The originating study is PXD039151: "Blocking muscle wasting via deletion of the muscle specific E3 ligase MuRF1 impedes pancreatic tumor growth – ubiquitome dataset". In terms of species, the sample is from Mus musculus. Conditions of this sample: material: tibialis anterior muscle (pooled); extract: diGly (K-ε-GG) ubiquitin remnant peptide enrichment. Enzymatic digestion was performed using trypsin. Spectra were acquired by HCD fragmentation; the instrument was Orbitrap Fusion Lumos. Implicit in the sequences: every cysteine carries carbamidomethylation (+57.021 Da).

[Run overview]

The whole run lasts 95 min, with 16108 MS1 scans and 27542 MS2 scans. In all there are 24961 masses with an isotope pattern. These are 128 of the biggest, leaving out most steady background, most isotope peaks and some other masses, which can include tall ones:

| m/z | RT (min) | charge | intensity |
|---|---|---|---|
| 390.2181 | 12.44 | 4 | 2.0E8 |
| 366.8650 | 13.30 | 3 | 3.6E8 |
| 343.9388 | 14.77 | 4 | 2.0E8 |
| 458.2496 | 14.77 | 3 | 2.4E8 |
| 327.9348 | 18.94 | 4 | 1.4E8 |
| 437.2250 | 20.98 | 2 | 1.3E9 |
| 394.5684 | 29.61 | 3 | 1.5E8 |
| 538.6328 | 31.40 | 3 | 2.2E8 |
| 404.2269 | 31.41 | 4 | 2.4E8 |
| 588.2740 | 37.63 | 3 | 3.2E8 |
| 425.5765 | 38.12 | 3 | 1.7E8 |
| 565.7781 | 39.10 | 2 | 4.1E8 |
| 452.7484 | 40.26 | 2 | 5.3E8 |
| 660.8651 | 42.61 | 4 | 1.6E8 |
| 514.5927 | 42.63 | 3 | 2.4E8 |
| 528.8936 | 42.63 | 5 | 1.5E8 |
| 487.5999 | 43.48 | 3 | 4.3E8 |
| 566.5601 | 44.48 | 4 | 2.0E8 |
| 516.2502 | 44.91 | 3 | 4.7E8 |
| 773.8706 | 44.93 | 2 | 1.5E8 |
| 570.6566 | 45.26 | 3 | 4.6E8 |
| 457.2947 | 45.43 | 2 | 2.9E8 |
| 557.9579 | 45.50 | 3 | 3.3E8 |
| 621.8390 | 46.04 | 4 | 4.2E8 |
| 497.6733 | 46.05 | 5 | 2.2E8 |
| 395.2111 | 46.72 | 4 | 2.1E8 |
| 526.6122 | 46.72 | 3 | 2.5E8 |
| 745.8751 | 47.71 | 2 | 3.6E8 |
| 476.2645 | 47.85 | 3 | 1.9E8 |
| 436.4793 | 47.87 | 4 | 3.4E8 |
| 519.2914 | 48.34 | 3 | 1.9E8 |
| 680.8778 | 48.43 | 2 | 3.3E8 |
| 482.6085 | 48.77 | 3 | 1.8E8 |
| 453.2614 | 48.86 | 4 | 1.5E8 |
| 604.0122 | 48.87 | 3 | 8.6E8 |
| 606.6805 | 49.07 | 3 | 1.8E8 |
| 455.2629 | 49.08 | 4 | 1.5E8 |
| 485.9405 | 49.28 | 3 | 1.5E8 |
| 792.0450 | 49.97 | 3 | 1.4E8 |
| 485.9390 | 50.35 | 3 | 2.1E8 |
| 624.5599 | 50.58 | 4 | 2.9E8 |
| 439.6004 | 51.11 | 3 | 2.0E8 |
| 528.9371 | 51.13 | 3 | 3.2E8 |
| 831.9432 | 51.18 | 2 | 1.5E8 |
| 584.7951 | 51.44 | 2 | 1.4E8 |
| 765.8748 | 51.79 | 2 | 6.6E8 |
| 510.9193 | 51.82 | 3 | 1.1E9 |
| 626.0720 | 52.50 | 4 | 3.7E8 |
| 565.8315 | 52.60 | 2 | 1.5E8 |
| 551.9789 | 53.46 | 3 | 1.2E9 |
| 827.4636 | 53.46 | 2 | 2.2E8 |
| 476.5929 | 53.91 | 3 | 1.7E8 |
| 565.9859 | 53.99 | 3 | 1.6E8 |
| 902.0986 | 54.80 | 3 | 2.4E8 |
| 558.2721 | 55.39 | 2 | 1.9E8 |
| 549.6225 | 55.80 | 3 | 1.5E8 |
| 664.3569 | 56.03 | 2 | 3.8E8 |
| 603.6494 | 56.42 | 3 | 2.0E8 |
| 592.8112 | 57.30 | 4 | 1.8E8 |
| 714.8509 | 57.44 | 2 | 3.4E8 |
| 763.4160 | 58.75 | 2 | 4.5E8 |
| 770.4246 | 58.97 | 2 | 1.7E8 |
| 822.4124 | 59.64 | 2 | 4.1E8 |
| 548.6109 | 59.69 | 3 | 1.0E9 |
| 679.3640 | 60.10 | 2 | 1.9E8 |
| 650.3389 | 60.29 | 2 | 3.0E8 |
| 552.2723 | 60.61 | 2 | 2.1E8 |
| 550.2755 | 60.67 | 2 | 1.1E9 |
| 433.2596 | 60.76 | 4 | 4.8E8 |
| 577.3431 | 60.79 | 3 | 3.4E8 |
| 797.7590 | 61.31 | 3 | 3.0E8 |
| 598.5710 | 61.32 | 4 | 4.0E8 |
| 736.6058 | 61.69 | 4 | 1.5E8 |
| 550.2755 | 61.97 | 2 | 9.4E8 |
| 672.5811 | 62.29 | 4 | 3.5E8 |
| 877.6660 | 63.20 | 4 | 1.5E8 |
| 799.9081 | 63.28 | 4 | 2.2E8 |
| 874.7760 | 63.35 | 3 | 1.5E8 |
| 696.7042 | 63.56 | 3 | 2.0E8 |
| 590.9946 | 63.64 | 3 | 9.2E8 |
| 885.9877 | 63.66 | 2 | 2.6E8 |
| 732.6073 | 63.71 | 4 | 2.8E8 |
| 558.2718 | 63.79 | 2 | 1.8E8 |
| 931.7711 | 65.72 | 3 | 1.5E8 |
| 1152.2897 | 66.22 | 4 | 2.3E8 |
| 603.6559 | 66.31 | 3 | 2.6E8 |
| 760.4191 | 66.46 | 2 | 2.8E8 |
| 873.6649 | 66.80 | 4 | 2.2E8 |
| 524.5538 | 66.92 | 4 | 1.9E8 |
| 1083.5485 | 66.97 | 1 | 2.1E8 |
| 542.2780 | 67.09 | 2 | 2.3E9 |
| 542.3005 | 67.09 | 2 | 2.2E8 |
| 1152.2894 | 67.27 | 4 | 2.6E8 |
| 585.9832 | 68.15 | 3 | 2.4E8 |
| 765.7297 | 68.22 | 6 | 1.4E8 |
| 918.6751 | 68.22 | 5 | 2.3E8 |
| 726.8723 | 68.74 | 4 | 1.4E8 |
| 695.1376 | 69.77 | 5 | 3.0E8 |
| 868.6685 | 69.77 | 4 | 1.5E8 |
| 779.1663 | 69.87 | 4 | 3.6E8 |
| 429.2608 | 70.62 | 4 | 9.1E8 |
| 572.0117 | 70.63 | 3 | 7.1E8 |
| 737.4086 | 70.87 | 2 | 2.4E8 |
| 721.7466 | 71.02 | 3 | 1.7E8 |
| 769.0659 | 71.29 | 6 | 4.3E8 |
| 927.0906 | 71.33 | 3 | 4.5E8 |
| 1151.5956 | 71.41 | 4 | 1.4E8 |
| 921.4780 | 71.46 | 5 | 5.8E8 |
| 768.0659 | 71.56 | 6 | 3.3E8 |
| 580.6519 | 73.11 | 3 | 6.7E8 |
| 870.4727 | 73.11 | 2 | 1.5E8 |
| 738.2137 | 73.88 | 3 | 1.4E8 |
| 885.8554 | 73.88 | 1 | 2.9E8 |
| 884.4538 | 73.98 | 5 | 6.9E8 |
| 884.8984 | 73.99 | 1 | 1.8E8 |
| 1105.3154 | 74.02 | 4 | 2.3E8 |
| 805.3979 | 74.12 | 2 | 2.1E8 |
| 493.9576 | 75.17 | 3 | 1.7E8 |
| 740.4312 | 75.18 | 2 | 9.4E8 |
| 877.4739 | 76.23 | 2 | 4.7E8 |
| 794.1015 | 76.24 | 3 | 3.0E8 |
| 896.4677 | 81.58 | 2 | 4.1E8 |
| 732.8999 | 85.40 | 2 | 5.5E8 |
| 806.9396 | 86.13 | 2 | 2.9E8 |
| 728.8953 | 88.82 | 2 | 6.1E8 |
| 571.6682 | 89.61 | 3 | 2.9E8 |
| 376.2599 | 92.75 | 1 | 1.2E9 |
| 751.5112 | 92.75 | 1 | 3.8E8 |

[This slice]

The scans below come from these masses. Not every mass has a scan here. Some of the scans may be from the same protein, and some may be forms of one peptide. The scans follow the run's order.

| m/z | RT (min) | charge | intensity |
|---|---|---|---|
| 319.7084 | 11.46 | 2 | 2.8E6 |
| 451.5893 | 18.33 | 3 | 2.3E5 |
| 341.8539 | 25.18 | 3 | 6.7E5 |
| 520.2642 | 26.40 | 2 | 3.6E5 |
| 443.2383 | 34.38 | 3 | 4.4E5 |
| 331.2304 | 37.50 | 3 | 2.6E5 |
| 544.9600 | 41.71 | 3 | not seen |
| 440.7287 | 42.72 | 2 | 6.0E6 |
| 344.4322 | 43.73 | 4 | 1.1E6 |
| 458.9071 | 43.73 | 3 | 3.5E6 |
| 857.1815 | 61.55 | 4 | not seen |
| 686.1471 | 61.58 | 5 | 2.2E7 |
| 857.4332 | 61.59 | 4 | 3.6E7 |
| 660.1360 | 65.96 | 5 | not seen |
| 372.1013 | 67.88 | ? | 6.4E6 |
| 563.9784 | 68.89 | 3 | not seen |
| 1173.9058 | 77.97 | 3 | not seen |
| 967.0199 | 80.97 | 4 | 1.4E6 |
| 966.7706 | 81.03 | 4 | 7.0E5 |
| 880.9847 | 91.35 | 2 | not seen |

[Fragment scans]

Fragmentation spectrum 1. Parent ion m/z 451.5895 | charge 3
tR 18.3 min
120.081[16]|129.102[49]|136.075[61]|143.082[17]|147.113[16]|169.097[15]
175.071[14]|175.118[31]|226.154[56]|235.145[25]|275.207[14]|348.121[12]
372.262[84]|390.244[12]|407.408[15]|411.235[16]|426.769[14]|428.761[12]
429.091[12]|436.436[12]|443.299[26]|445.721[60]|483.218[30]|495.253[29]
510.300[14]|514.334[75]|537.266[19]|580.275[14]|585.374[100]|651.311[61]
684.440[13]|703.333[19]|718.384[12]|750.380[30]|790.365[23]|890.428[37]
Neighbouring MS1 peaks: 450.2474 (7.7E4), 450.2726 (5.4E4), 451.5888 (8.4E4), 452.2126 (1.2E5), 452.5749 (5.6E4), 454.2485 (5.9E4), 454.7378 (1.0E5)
Proposed peptides:
1. EEK(gg)PAVAAAPKK	near certain
Protein: Alpha-crystallin B chain (Cryab, P23927)
Assignments: 129.102 = y1-H2O, 143.082 = internal AA, 147.113 = y1, 169.097 = internal PA, 226.154 = internal PK, 275.207 = y2, 372.262 = y3, 411.235 = internal K(gg)PA, 426.769 = y9^2, 443.299 = y4, 483.218 = b3-H2O, 510.300 = internal K(gg)PAV, 514.334 = y5, 580.275 = b4-H2O, 585.374 = y6, 651.311 = b5-H2O, 684.440 = y7, 750.380 = b6-H2O

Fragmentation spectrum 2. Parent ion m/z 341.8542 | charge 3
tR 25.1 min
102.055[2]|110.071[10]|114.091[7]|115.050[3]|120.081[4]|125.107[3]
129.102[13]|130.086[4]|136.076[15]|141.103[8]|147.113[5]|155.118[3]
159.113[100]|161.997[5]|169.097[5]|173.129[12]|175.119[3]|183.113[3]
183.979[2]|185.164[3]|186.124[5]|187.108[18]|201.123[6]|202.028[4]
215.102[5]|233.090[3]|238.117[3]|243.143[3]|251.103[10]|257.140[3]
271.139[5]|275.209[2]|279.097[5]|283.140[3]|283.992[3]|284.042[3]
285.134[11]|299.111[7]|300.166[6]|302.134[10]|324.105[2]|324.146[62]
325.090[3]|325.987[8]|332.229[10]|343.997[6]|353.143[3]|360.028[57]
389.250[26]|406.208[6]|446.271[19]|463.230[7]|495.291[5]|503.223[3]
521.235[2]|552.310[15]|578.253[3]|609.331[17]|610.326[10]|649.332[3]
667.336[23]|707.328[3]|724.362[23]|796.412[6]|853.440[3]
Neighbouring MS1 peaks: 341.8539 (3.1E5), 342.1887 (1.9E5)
Proposed peptides:
1. LSVDYGK(gg)K	near certain
Protein: Tubulin alpha-1B chain (Tuba1b, P05213) (or a close relative)
Assignments: 129.102 = y1-H2O, 130.086 = y1-NH3, 136.076 = Imm-Y, 147.113 = y1, 173.129 = a2, 183.113 = b2-H2O, 201.123 = b2, 302.134 = internal SVD, 389.250 = y2, 446.271 = y3, 463.230 = internal YGK(gg), 578.253 = internal DYGK(gg), 609.331 = y4, 707.328 = y5-NH3, 724.362 = y5

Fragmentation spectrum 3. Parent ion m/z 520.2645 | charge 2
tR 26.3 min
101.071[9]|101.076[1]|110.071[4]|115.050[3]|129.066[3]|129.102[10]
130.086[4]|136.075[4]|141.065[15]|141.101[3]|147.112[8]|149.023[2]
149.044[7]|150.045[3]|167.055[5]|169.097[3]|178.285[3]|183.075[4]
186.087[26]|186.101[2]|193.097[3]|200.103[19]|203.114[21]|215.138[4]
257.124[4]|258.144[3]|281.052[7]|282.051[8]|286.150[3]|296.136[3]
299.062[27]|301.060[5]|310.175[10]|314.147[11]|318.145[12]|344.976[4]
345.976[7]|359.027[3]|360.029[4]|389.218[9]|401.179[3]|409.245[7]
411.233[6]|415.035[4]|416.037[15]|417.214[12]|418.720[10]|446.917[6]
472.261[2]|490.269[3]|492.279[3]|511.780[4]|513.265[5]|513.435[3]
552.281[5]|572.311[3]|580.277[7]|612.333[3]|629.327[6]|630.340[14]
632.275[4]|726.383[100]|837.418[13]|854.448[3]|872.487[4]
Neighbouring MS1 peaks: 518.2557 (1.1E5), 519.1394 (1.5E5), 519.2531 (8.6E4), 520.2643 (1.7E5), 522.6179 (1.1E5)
Proposed peptides:
1. GGAQPGYVYK	near certain
Protein: Rho guanine nucleotide exchange factor 25 (Arhgef25, Q9CWR0)
Assignments: 101.071 = Imm-Q, 115.050 = b2, 129.102 = y1-H2O, 130.086 = y1-NH3, 136.075 = Imm-Y, 147.112 = y1, 186.087 = b3, 257.124 = internal GAQ, 286.150 = a4, 296.136 = b4-H2O, 310.175 = y2, 314.147 = b4, 318.145 = internal PGY, 409.245 = y3, 417.214 = internal PGYV, 572.311 = y4, 580.277 = internal PGYVY, 629.327 = y5, 726.383 = y6, 837.418 = y7-NH3, 854.448 = y7

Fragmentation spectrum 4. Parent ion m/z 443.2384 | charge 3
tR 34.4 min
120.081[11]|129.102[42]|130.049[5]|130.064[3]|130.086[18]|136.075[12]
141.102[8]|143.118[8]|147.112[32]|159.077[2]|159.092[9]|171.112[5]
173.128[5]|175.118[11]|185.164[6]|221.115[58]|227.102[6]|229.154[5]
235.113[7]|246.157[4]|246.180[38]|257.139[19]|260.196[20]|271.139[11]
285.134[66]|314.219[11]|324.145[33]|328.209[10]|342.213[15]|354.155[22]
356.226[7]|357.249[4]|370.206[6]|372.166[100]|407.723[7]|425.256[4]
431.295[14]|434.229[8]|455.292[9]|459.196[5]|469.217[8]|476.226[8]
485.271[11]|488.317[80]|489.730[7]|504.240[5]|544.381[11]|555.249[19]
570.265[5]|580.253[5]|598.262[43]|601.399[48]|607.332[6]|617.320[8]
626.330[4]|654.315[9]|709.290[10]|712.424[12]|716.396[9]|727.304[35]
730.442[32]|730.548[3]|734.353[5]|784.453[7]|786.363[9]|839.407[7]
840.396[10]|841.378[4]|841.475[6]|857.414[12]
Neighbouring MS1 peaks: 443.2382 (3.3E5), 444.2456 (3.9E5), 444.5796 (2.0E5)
Proposed peptides:
1. HFSPEELK(gg)VK	near certain
Protein: Alpha-crystallin B chain (Cryab, P23927)
Assignments: 120.081 = Imm-F, 129.102 = y1-H2O, 130.086 = y1-NH3, 147.112 = y1, 227.102 = internal PE, 229.154 = y2-NH3, 235.113 = b4^2, 246.180 = y2, 257.139 = a2, 285.134 = b2, 314.219 = internal K(gg)V-CO, 342.213 = internal K(gg)V, 354.155 = b3-H2O, 356.226 = internal LK(gg), 372.166 = b3, 469.217 = b4, 485.271 = internal ELK(gg), 488.317 = y3, 570.265 = a5, 580.253 = b5-H2O, 598.262 = b5, 601.399 = y4, 709.290 = b6-H2O, 727.304 = b6, 730.442 = y5, 841.475 = y6-H2O

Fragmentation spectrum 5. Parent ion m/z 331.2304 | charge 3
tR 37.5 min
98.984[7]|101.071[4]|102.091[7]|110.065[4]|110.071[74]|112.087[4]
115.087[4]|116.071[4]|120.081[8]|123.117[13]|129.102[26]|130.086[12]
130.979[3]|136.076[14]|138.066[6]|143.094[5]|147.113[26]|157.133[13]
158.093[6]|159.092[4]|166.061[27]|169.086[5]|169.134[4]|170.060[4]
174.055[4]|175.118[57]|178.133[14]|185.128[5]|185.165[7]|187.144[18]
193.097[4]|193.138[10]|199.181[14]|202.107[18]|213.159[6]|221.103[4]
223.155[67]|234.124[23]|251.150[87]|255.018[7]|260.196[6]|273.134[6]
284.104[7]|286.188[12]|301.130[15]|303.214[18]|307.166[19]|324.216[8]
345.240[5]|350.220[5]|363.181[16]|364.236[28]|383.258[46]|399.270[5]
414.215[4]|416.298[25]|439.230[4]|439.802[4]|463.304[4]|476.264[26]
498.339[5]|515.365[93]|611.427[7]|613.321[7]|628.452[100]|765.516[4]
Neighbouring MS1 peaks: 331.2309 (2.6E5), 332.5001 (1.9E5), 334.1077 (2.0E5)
Proposed peptides:
1. ILHIVIKR	near certain
Protein: DnaJ homolog subfamily B member 5 (Dnajb5, O89114)
Assignments: 110.071 = Imm-H, 112.087 = Imm-R-NH3, 158.093 = y1-NH3, 175.118 = y1, 185.165 = internal IV-CO, 199.181 = a2, 213.159 = internal IV, 223.155 = internal LH-CO, 251.150 = internal LH, 286.188 = y2-NH3, 303.214 = y2, 345.240 = b6^2, 350.220 = internal HIV, 364.236 = b3, 383.258 = y6^2, 399.270 = y3-NH3, 416.298 = y3, 439.802 = y7^2, 463.304 = internal LHIV, 498.339 = y4-NH3, 515.365 = y4, 611.427 = y5-NH3, 628.452 = y5, 765.516 = y6

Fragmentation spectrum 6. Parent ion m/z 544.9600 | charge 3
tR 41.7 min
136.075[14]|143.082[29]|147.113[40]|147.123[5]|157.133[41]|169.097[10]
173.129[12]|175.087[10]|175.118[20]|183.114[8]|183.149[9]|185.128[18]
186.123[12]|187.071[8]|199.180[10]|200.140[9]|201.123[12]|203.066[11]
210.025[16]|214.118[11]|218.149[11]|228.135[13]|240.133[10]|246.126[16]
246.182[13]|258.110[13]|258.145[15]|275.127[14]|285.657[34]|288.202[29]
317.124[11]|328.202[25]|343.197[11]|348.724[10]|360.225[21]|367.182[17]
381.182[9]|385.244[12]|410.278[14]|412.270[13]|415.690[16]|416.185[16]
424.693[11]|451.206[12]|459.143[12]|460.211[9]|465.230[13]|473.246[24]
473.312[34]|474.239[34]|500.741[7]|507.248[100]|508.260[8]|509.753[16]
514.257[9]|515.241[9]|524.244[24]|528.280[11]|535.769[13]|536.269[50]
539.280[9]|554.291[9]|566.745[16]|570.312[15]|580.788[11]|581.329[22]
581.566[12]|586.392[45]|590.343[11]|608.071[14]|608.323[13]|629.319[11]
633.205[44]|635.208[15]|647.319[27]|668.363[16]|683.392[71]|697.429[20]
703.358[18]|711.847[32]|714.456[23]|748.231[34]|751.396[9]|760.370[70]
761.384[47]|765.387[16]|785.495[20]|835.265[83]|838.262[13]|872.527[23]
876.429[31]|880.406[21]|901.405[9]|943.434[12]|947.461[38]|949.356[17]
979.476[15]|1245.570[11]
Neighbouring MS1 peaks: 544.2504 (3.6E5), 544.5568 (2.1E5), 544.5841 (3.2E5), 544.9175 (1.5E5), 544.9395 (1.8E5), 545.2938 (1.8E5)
Proposed peptides:
1. NDVSGSM(ox)VLQLPKTK	long shot
Protein: MutL homolog 3 (Mlh3, A0A1Y7VMP7), if the peptide is right
Assignments: 147.113 = y1, 348.724 = y6-H2O^2, 416.185 = b4, 473.312 = y4, 539.280 = parent-NH3^3, 586.392 = y5, 697.429 = y6-NH3, 714.456 = y6, 751.396 = y14-NH3^2, 901.405 = b9-H2O
Likely interfering peptide: IPEGEKVDFDDIQK (3+, m/z 544.94): 765.387 = y6, 880.406 = y7, 979.476 = y8, 1245.570 = b11

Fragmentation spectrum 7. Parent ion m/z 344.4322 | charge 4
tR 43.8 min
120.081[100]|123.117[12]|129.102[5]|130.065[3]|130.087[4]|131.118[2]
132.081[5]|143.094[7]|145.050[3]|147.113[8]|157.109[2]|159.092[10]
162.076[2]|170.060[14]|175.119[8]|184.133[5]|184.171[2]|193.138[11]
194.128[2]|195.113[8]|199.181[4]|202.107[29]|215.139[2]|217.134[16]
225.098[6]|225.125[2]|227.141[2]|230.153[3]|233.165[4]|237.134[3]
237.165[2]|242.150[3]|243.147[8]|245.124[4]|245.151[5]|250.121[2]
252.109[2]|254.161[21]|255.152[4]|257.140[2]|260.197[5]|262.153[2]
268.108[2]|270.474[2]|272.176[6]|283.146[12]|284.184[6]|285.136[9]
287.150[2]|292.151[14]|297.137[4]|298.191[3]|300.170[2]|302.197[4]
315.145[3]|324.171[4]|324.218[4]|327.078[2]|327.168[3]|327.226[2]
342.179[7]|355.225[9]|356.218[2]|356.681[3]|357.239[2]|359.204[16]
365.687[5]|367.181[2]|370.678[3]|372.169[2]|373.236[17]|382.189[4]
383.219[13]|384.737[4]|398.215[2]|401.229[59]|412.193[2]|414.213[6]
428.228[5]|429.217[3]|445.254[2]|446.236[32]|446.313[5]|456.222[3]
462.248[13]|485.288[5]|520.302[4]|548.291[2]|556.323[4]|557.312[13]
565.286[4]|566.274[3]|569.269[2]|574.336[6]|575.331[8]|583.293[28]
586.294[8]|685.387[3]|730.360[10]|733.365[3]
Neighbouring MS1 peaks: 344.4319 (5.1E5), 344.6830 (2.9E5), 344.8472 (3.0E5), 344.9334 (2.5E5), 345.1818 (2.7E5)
Proposed peptides:
1. RPFFPFHSPSR	near certain
Protein: Alpha-crystallin B chain (Cryab, P23927)
Assignments: 120.081 = Imm-F, 157.109 = y1-H2O, 175.119 = y1, 225.098 = internal HS, 237.134 = b2-NH3, 245.124 = y2-NH3, 254.161 = b2, 257.140 = internal FH-CO, 262.153 = y2, 283.146 = y5-H2O^2, 285.136 = internal FH, 292.151 = y5^2, 342.179 = y3-NH3, 356.681 = y6-H2O^2, 359.204 = y3, 365.687 = y6^2, 372.169 = internal FHS, 373.236 = a3, 382.189 = internal PFH, 383.219 = b3-H2O, 401.229 = b3, 414.213 = y7^2, 428.228 = y4-H2O, 446.236 = y4, 565.286 = y5-H2O, 566.274 = internal PFHSP, 583.293 = y5, 730.360 = y6

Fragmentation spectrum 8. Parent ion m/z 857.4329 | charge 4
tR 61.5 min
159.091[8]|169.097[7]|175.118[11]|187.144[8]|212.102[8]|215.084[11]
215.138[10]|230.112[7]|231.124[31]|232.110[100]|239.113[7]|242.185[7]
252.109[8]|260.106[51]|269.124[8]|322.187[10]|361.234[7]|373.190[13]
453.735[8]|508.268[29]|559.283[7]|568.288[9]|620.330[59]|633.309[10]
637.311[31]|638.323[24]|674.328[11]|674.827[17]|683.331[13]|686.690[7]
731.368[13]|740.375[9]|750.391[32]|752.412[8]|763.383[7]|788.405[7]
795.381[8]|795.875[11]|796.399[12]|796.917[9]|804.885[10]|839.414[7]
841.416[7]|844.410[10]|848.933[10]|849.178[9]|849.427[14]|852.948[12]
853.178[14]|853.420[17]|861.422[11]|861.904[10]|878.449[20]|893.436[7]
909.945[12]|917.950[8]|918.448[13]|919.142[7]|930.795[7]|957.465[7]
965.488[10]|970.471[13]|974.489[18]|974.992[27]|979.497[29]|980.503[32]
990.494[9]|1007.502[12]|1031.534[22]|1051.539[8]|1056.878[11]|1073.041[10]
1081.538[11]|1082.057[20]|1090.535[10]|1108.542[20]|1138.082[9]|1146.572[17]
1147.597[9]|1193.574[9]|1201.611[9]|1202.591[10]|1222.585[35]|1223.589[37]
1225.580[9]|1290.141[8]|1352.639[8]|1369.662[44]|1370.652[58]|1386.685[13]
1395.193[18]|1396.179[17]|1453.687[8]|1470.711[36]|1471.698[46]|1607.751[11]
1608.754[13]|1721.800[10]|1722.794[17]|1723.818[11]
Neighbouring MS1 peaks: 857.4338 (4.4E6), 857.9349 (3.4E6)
Proposed peptides:
1. CVIKHPNGTQETILLNHTFN(deam)ETQIEWFR	toss-up
2. CVIKHPNGTQETILLN(deam)HTFNETQIEWFR	long shot
The peaks do not settle the modification site.
Protein: Aconitate hydratase, mitochondrial (Aco2, Q99KI0), if the peptide is right
Assignments (top candidate): 159.091 = Imm-W, 175.118 = y1, 187.144 = internal TI-CO, 212.102 = internal PN, 215.138 = internal TI, 230.112 = internal TQ, 232.110 = a2, 239.113 = internal HT, 242.185 = internal IK, 252.109 = internal NH, 260.106 = b2, 269.124 = internal PNG, 322.187 = y2, 373.190 = b3, 453.735 = b8^2, 508.268 = y3, 559.283 = b10-H2O^2, 568.288 = b10^2, 620.330 = b5-H2O, 637.311 = y4, 674.328 = b12-H2O^2, 674.827 = b12-NH3^2, 683.331 = b12^2, 731.368 = b13-NH3^2, 750.391 = y5, 795.875 = y12-H2O^2, 804.885 = y12^2, 849.427 = b7, 852.948 = b15^2, 853.178 = parent-NH3^4, 861.422 = y6-NH3, 861.904 = y13^2, 878.449 = y6, 918.448 = y14^2, 930.795 = b24^3, 974.992 = y15^2, 979.497 = y7, 980.503 = y7 isotope, 990.494 = b9-NH3, 1007.502 = b9, 1031.534 = y16^2, 1073.041 = y17-H2O^2, 1082.057 = y17^2, 1090.535 = y8-H2O, 1108.542 = y8, 1146.572 = y18^2, 1201.611 = y19-H2O^2, 1223.589 = y9, 1352.639 = y10-H2O, 1370.652 = y10, 1386.685 = b24-H2O^2, 1395.193 = y23^2, 1453.687 = y11-H2O, 1471.698 = y11, 1608.754 = y12, 1722.794 = y13

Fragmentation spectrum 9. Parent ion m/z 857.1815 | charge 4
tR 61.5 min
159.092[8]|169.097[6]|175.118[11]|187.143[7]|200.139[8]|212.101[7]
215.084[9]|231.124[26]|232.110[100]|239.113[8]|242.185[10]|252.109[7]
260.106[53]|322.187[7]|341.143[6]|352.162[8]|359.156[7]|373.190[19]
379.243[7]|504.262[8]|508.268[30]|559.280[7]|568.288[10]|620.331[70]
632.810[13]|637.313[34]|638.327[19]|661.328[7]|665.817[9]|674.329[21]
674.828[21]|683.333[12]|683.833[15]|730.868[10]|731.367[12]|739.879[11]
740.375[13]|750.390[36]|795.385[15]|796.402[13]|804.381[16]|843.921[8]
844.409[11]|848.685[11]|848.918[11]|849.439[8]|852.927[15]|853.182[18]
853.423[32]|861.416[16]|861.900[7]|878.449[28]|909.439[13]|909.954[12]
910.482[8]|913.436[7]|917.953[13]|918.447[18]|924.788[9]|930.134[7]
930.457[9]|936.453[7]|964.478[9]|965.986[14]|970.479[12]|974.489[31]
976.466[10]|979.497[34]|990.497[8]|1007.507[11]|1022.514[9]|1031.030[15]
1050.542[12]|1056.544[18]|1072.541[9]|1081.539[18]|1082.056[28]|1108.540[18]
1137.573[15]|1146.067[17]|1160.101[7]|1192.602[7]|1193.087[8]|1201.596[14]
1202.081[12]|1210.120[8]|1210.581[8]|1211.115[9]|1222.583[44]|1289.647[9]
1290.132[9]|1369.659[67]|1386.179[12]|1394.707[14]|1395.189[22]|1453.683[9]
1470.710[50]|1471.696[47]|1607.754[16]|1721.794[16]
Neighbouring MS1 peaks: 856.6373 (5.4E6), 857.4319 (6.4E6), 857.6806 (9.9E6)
Proposed peptides:
1. CVIKHPNGTQETILLNHTFNETQIEWFR	near certain
Protein: Aconitate hydratase, mitochondrial (Aco2, Q99KI0)
Assignments: 159.092 = Imm-W, 175.118 = y1, 212.101 = internal PN, 232.110 = a2, 239.113 = internal HT, 242.185 = internal IK, 252.109 = internal NH, 260.106 = b2, 322.187 = y2, 341.143 = internal TQE-H2O, 359.156 = internal TQE, 373.190 = b3, 379.243 = internal IKH, 504.262 = b9^2, 508.268 = y3, 559.280 = b10-H2O^2, 568.288 = b10^2, 620.331 = b5-H2O, 632.810 = b11^2, 637.313 = y4, 674.329 = b12-H2O^2, 674.828 = b12-NH3^2, 683.333 = b12^2, 683.833 = b12^2 isotope, 730.868 = b13-H2O^2, 731.367 = b13-NH3^2, 739.879 = b13^2, 740.375 = b13^2 isotope, 750.390 = y5, 795.385 = y12-H2O^2, 796.402 = b14^2, 804.381 = y12^2, 849.439 = b7, 852.927 = parent-NH3^4, 853.182 = parent-NH3^4 isotope, 861.416 = y13^2, 878.449 = y6, 909.439 = y14-NH3^2, 917.953 = y14^2, 918.447 = y14^2 isotope, 930.134 = y23^3, 930.457 = b24^3, 965.986 = y15-NH3^2, 974.489 = y15^2, 979.497 = y7, 990.497 = b9-NH3, 1007.507 = b9, 1022.514 = y16-NH3^2, 1031.030 = y16^2, 1072.541 = y17-H2O^2, 1081.539 = y17^2, 1108.540 = y8, 1137.573 = y18-NH3^2, 1146.067 = y18^2, 1201.596 = y19-NH3^2, 1210.120 = y19^2, 1222.583 = y9, 1369.659 = y10, 1386.179 = b24-H2O^2, 1394.707 = y23^2, 1395.189 = b24^2, 1453.683 = y11-NH3, 1470.710 = y11, 1607.754 = y12, 1721.794 = y13

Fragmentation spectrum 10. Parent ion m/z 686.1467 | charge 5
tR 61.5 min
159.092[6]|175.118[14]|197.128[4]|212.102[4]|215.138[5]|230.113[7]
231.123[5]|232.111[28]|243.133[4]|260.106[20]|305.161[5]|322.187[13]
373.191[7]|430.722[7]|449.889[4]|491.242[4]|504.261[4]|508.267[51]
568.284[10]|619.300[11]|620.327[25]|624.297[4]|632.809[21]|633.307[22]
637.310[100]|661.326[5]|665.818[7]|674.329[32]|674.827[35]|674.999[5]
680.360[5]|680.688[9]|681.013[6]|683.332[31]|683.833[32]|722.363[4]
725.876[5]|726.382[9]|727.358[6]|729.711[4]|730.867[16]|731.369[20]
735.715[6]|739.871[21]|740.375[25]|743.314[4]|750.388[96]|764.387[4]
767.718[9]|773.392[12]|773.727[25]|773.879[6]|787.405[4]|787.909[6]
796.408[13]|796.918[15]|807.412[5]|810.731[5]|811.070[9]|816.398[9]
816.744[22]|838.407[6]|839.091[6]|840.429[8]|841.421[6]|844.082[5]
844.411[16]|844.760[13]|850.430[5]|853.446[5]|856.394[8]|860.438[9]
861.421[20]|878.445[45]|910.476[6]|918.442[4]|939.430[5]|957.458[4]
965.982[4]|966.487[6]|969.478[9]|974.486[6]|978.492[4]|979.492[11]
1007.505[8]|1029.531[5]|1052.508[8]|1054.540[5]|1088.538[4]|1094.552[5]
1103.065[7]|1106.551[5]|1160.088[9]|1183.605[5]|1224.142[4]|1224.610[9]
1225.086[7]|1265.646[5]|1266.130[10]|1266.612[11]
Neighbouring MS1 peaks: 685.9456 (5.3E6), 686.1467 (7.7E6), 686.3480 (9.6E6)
Proposed peptides:
1. CVIKHPN(deam)GTQETILLNHTFNETQIEWFR	long shot
2. CVIKHPNGTQETILLN(deam)HTFNETQIEWFR	long shot
3. CVIKHPNGTQ(deam)ETILLNHTFNETQIEWFR	long shot
The peaks do not settle the modification site.
Protein: Aconitate hydratase, mitochondrial (Aco2, Q99KI0)
Assignments (top candidate): 159.092 = Imm-W, 175.118 = y1, 197.128 = internal TI-H2O, 212.102 = internal TQ-H2O, 215.138 = internal TI, 230.113 = internal TQ, 232.111 = a2, 243.133 = internal IE, 260.106 = b2, 305.161 = y2-NH3, 322.187 = y2, 373.191 = b3, 430.722 = y6-H2O^2, 491.242 = y3-NH3, 508.267 = y3, 619.300 = y4-H2O, 620.327 = b5-H2O, 624.297 = b11-H2O^2, 633.307 = b11^2, 637.310 = y4, 674.827 = b12-H2O^2, 683.833 = b12^2, 731.369 = b13-H2O^2, 735.715 = b19^3, 740.375 = b13^2, 750.388 = y5, 764.387 = y18^3, 773.727 = b20^3, 787.909 = b14-H2O^2, 796.918 = b14^2, 816.744 = b21^3, 850.430 = b7, 853.446 = b15^2, 860.438 = y6-H2O, 861.421 = y13^2, 878.445 = y6, 910.476 = b16^2, 965.982 = y15-NH3^2, 966.487 = y15-NH3^2 isotope, 974.486 = y15^2, 979.492 = y7, 1029.531 = b18^2, 1094.552 = b19-NH3^2, 1103.065 = b19^2, 1160.088 = b20^2, 1224.610 = b21^2, 1266.130 = b22-H2O^2, 1266.612 = b22-NH3^2

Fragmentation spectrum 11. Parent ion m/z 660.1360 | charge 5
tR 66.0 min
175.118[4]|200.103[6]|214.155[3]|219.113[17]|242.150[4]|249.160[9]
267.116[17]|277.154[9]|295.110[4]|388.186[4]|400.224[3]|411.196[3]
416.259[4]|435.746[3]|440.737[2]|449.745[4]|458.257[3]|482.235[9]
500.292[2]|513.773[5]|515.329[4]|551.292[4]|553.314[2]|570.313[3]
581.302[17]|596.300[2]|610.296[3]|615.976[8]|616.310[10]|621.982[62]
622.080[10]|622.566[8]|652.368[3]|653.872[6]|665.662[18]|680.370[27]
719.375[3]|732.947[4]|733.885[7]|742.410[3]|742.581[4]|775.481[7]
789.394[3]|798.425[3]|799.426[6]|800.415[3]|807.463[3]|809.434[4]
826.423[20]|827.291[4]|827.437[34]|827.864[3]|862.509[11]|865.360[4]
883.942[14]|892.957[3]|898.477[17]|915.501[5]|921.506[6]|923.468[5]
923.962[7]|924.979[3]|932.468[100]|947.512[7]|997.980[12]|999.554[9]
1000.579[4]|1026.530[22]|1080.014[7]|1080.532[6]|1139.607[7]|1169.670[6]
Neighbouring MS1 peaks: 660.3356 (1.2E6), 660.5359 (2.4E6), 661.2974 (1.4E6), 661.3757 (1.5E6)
Proposed peptides:
1. TATHAVVFAQLYMPDGQCHGLHSFLVQIR	near certain
Protein: Peroxisomal acyl-coenzyme A oxidase 3 (Acox3, Q9EPL9)
Assignments: 175.118 = y1, 200.103 = internal AQ, 214.155 = internal QL-CO, 219.113 = internal FA, 242.150 = internal QL, 249.160 = internal LY-CO, 267.116 = internal YM-CO, 277.154 = internal LY, 295.110 = internal YM, 411.196 = b4, 416.259 = y3, 440.737 = b9-H2O^2, 449.745 = b9^2, 482.235 = b5, 500.292 = y8^2, 513.773 = b10^2, 515.329 = y4, 551.292 = y14^3, 570.313 = b11^2, 581.302 = b6, 621.982 = y16^3, 653.872 = y11^2, 665.662 = y17^3, 680.370 = b7, 733.885 = y12^2, 775.481 = y6, 789.394 = y13-NH3^2, 809.434 = b8-H2O, 826.423 = y14^2, 827.437 = b8, 862.509 = y7, 883.942 = y15^2, 898.477 = b9, 923.468 = y16-H2O^2, 923.962 = y16-NH3^2, 932.468 = y16^2, 997.980 = y17^2, 999.554 = y8, 1026.530 = b10, 1139.607 = b11, 1169.670 = y10

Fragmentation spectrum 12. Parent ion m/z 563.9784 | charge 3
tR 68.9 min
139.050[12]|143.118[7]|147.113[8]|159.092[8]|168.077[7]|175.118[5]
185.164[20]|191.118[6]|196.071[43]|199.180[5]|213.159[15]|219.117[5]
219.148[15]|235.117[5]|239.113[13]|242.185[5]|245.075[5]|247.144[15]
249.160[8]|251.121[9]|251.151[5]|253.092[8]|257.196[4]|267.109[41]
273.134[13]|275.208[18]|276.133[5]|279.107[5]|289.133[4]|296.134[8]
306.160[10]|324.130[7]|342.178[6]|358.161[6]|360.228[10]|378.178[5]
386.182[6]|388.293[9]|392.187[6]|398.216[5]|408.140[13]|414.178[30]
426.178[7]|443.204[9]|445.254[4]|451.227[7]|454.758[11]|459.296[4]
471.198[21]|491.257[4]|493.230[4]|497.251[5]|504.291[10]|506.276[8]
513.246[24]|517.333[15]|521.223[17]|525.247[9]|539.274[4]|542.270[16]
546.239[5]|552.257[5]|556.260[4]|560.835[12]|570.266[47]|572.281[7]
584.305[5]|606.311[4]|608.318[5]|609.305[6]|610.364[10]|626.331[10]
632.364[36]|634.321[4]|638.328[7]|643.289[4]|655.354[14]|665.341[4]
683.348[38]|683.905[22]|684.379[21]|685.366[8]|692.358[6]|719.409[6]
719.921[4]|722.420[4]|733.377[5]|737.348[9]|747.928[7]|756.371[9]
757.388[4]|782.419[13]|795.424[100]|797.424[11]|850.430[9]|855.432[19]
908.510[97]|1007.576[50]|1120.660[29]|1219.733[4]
Proposed peptides: no peptide assigned

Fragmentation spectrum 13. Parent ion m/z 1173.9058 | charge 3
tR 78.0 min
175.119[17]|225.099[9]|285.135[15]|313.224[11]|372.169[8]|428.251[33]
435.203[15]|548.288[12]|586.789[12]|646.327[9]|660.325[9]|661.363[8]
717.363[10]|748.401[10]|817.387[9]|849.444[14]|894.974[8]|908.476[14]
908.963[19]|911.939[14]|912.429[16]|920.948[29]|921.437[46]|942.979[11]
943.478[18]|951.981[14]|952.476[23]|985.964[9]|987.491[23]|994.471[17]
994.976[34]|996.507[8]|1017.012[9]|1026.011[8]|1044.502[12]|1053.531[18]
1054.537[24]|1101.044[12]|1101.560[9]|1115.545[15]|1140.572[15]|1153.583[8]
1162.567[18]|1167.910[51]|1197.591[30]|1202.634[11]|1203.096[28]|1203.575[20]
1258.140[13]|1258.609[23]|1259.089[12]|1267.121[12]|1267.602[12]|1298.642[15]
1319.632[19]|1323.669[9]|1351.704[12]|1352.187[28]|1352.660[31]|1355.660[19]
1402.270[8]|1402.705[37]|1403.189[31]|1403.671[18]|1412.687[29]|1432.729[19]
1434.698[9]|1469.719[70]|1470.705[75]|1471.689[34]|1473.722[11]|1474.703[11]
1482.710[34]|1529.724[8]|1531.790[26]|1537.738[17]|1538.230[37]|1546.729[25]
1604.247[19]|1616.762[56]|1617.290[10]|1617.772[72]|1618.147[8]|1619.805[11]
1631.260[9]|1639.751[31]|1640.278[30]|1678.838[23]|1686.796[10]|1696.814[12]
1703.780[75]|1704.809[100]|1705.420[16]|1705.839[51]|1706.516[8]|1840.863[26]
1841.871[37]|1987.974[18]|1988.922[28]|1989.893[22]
Proposed peptides: unknown

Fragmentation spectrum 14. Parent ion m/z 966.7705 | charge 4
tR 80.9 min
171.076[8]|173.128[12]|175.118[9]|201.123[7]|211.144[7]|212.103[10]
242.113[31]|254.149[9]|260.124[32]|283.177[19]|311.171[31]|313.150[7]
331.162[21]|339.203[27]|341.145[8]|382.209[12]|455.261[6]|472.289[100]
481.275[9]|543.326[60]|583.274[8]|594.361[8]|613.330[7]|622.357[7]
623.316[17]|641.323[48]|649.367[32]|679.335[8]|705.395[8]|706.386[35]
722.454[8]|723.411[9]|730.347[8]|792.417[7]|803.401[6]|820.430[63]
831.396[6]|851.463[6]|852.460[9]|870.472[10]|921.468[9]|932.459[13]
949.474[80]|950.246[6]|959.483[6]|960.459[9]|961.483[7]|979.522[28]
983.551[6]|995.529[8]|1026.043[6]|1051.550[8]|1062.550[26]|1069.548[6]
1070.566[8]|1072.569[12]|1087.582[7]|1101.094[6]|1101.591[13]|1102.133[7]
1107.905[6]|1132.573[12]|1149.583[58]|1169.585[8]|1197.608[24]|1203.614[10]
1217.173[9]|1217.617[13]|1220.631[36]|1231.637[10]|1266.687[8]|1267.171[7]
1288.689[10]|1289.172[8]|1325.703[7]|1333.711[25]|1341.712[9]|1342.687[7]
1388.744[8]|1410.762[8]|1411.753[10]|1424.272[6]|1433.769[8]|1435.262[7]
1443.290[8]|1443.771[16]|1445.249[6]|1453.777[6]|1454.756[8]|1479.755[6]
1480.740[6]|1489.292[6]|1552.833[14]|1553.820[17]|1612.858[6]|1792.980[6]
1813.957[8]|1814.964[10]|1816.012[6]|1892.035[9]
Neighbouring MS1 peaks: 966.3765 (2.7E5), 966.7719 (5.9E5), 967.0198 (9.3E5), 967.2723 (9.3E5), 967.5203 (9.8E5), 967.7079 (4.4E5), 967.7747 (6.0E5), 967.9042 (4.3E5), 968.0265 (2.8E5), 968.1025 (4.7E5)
Proposed peptides:
1. TSAAPGGVPLQPQDLEFTKLPNGLVIASLENYAPLSR	very likely
Protein: Cytochrome b-c1 complex subunit 2, mitochondrial (Uqcrc2, Q9DB77)
Assignments: 171.076 = b2-H2O, 173.128 = internal SL-CO, 175.118 = y1, 201.123 = internal SL, 211.144 = internal PL, 212.103 = internal PN, 242.113 = b3-H2O, 254.149 = internal GVP, 260.124 = b3, 311.171 = internal PGGV, 313.150 = b4-H2O, 331.162 = b4, 339.203 = internal PLQ, 341.145 = internal PQD, 382.209 = internal LPNG, 455.261 = y4-NH3, 472.289 = y4, 481.275 = internal PNGLV, 543.326 = y5, 583.274 = internal PQDLE, 594.361 = internal PNGLVI, 613.330 = a8, 623.316 = b8-H2O, 641.323 = b8, 706.386 = y6, 803.401 = y7-NH3, 820.430 = y7, 851.463 = b10, 932.459 = y8-NH3, 949.474 = y8, 979.522 = b11, 1026.043 = b20^2, 1062.550 = y9, 1132.573 = y10-NH3, 1149.583 = y10, 1203.614 = y11-NH3, 1220.631 = y11, 1288.689 = parent^3, 1333.711 = y12, 1443.290 = y26^2, 1792.980 = b35-H2O^2, 1813.957 = y17, 1814.964 = y17 isotope

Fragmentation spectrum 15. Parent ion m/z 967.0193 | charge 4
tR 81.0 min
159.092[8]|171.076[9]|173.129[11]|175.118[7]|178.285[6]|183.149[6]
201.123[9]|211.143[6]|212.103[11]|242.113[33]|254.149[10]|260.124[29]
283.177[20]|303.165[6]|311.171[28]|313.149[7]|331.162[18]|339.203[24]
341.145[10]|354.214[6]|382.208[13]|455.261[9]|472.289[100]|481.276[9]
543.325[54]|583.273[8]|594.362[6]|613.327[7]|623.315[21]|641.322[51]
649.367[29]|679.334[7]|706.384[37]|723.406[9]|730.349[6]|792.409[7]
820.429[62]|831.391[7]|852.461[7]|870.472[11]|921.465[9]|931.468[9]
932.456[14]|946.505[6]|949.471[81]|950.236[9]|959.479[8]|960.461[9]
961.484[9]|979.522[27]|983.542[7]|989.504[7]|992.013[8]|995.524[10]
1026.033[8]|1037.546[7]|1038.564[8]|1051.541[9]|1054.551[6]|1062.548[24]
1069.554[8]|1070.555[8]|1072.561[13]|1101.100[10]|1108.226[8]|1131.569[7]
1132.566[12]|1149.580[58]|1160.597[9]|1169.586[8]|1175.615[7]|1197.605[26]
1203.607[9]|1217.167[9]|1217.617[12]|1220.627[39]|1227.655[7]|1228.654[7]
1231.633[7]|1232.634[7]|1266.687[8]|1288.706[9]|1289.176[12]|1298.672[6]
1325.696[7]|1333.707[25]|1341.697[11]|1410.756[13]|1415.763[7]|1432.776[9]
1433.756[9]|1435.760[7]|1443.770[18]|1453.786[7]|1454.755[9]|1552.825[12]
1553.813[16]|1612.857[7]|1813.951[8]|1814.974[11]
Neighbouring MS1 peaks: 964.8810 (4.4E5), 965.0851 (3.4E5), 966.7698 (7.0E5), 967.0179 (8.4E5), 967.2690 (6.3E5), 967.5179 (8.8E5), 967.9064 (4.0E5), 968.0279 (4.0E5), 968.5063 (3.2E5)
Relative to scan 14, this peptide measures about 1.00 Da heavier. The peaks in common include scan 14's y5, y6, y7, y8, y9, y10, y11 and y12. Moved by the same mass, divided by the ion's charge: that scan's y17 to 1814.974, y26^2 to 1443.770.
Proposed peptides:
1. TSAAPGGVPLQPQDLEFTKLPN(deam)GLVIASLENYAPLSR	likely
Protein: Cytochrome b-c1 complex subunit 2, mitochondrial (Uqcrc2, Q9DB77), if the peptide is right
Assignments: 171.076 = b2-H2O, 173.129 = internal SL-CO, 175.118 = y1, 183.149 = internal PL-CO, 201.123 = internal SL, 211.143 = internal PL, 212.103 = internal PGG, 242.113 = b3-H2O, 254.149 = internal GVP, 260.124 = b3, 303.165 = a4, 311.171 = internal PGGV, 313.149 = b4-H2O, 331.162 = b4, 339.203 = internal PLQ, 341.145 = internal PQD, 455.261 = y4-NH3, 472.289 = y4, 543.325 = y5, 583.273 = internal PQDLE, 613.327 = a8, 623.315 = b8-H2O, 641.322 = b8, 706.384 = y6, 820.429 = y7, 931.468 = y8-H2O, 932.456 = y8-NH3, 949.471 = y8, 979.522 = b11, 1026.033 = b20^2, 1062.548 = y9, 1131.569 = y10-H2O, 1132.566 = y10-NH3, 1149.580 = y10, 1160.597 = b23^2, 1203.607 = y11-NH3, 1217.167 = y22^2, 1220.627 = y11, 1266.687 = b25^2, 1333.707 = y12, 1415.763 = y13-NH3, 1432.776 = y13, 1443.770 = y26^2, 1612.857 = y29^2, 1814.974 = y17

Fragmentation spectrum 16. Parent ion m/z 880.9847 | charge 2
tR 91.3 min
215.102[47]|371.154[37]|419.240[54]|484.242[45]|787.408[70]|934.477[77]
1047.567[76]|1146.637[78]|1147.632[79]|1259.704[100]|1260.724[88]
Proposed peptides:
1. DVRQRLGASLGSLSSGR with an M+2 precursor	toss-up
Protein: Peroxisomal acyl-coenzyme A oxidase 3 (Acox3, Q9EPL9), if the peptide is right
Assignments: 215.102 = b2, 1260.724 = y13

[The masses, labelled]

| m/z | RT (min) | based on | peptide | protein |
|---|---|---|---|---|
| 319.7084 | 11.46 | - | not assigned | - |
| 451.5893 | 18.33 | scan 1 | EEK(gg)PAVAAAPKK | Cryab |
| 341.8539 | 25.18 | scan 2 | LSVDYGK(gg)K | Tuba1b (or a close relative) |
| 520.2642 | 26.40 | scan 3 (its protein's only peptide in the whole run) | GGAQPGYVYK | Arhgef25 (rests on one peptide) |
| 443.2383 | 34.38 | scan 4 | HFSPEELK(gg)VK | Cryab |
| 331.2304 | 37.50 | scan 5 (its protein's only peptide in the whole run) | ILHIVIKR | Dnajb5 (rests on one peptide) |
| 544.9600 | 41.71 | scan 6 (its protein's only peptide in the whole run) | NDVSGSM(ox)VLQLPKTK (only a guess) | Mlh3, if the peptide is right (rests on one peptide) |
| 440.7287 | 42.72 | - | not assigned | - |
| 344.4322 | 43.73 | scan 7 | RPFFPFHSPSR | Cryab |
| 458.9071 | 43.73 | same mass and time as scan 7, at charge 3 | RPFFPFHSPSR | Cryab |
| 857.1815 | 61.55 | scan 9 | CVIKHPNGTQETILLNHTFNETQIEWFR | Aco2 |
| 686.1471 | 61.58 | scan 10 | CVIKHPN(deam)GTQETILLNHTFNETQIEWFR (site uncertain) | Aco2 |
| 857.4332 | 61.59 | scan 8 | CVIKHPNGTQETILLNHTFN(deam)ETQIEWFR (only a guess) | Aco2, if the peptide is right |
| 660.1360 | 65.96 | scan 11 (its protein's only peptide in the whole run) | TATHAVVFAQLYMPDGQCHGLHSFLVQIR | Acox3 (rests on one peptide) |
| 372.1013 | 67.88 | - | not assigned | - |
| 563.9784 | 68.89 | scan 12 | not assigned | - |
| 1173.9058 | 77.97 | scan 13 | not assigned | - |
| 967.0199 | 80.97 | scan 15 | TSAAPGGVPLQPQDLEFTKLPN(deam)GLVIASLENYAPLSR (uncertain) | Uqcrc2, if the peptide is right |
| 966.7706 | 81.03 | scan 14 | TSAAPGGVPLQPQDLEFTKLPNGLVIASLENYAPLSR | Uqcrc2 |
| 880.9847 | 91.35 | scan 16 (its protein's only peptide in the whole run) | DVRQRLGASLGSLSSGR with an M+2 precursor (uncertain) | Acox3, if the peptide is right (rests on one peptide) |

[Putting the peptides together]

- Scans 1, 4 and 7: 3 peptides of Alpha-crystallin B chain (Cryab, P23927). These scans cover residues 12-22, 83-92 and 164-175 of its 175 residues.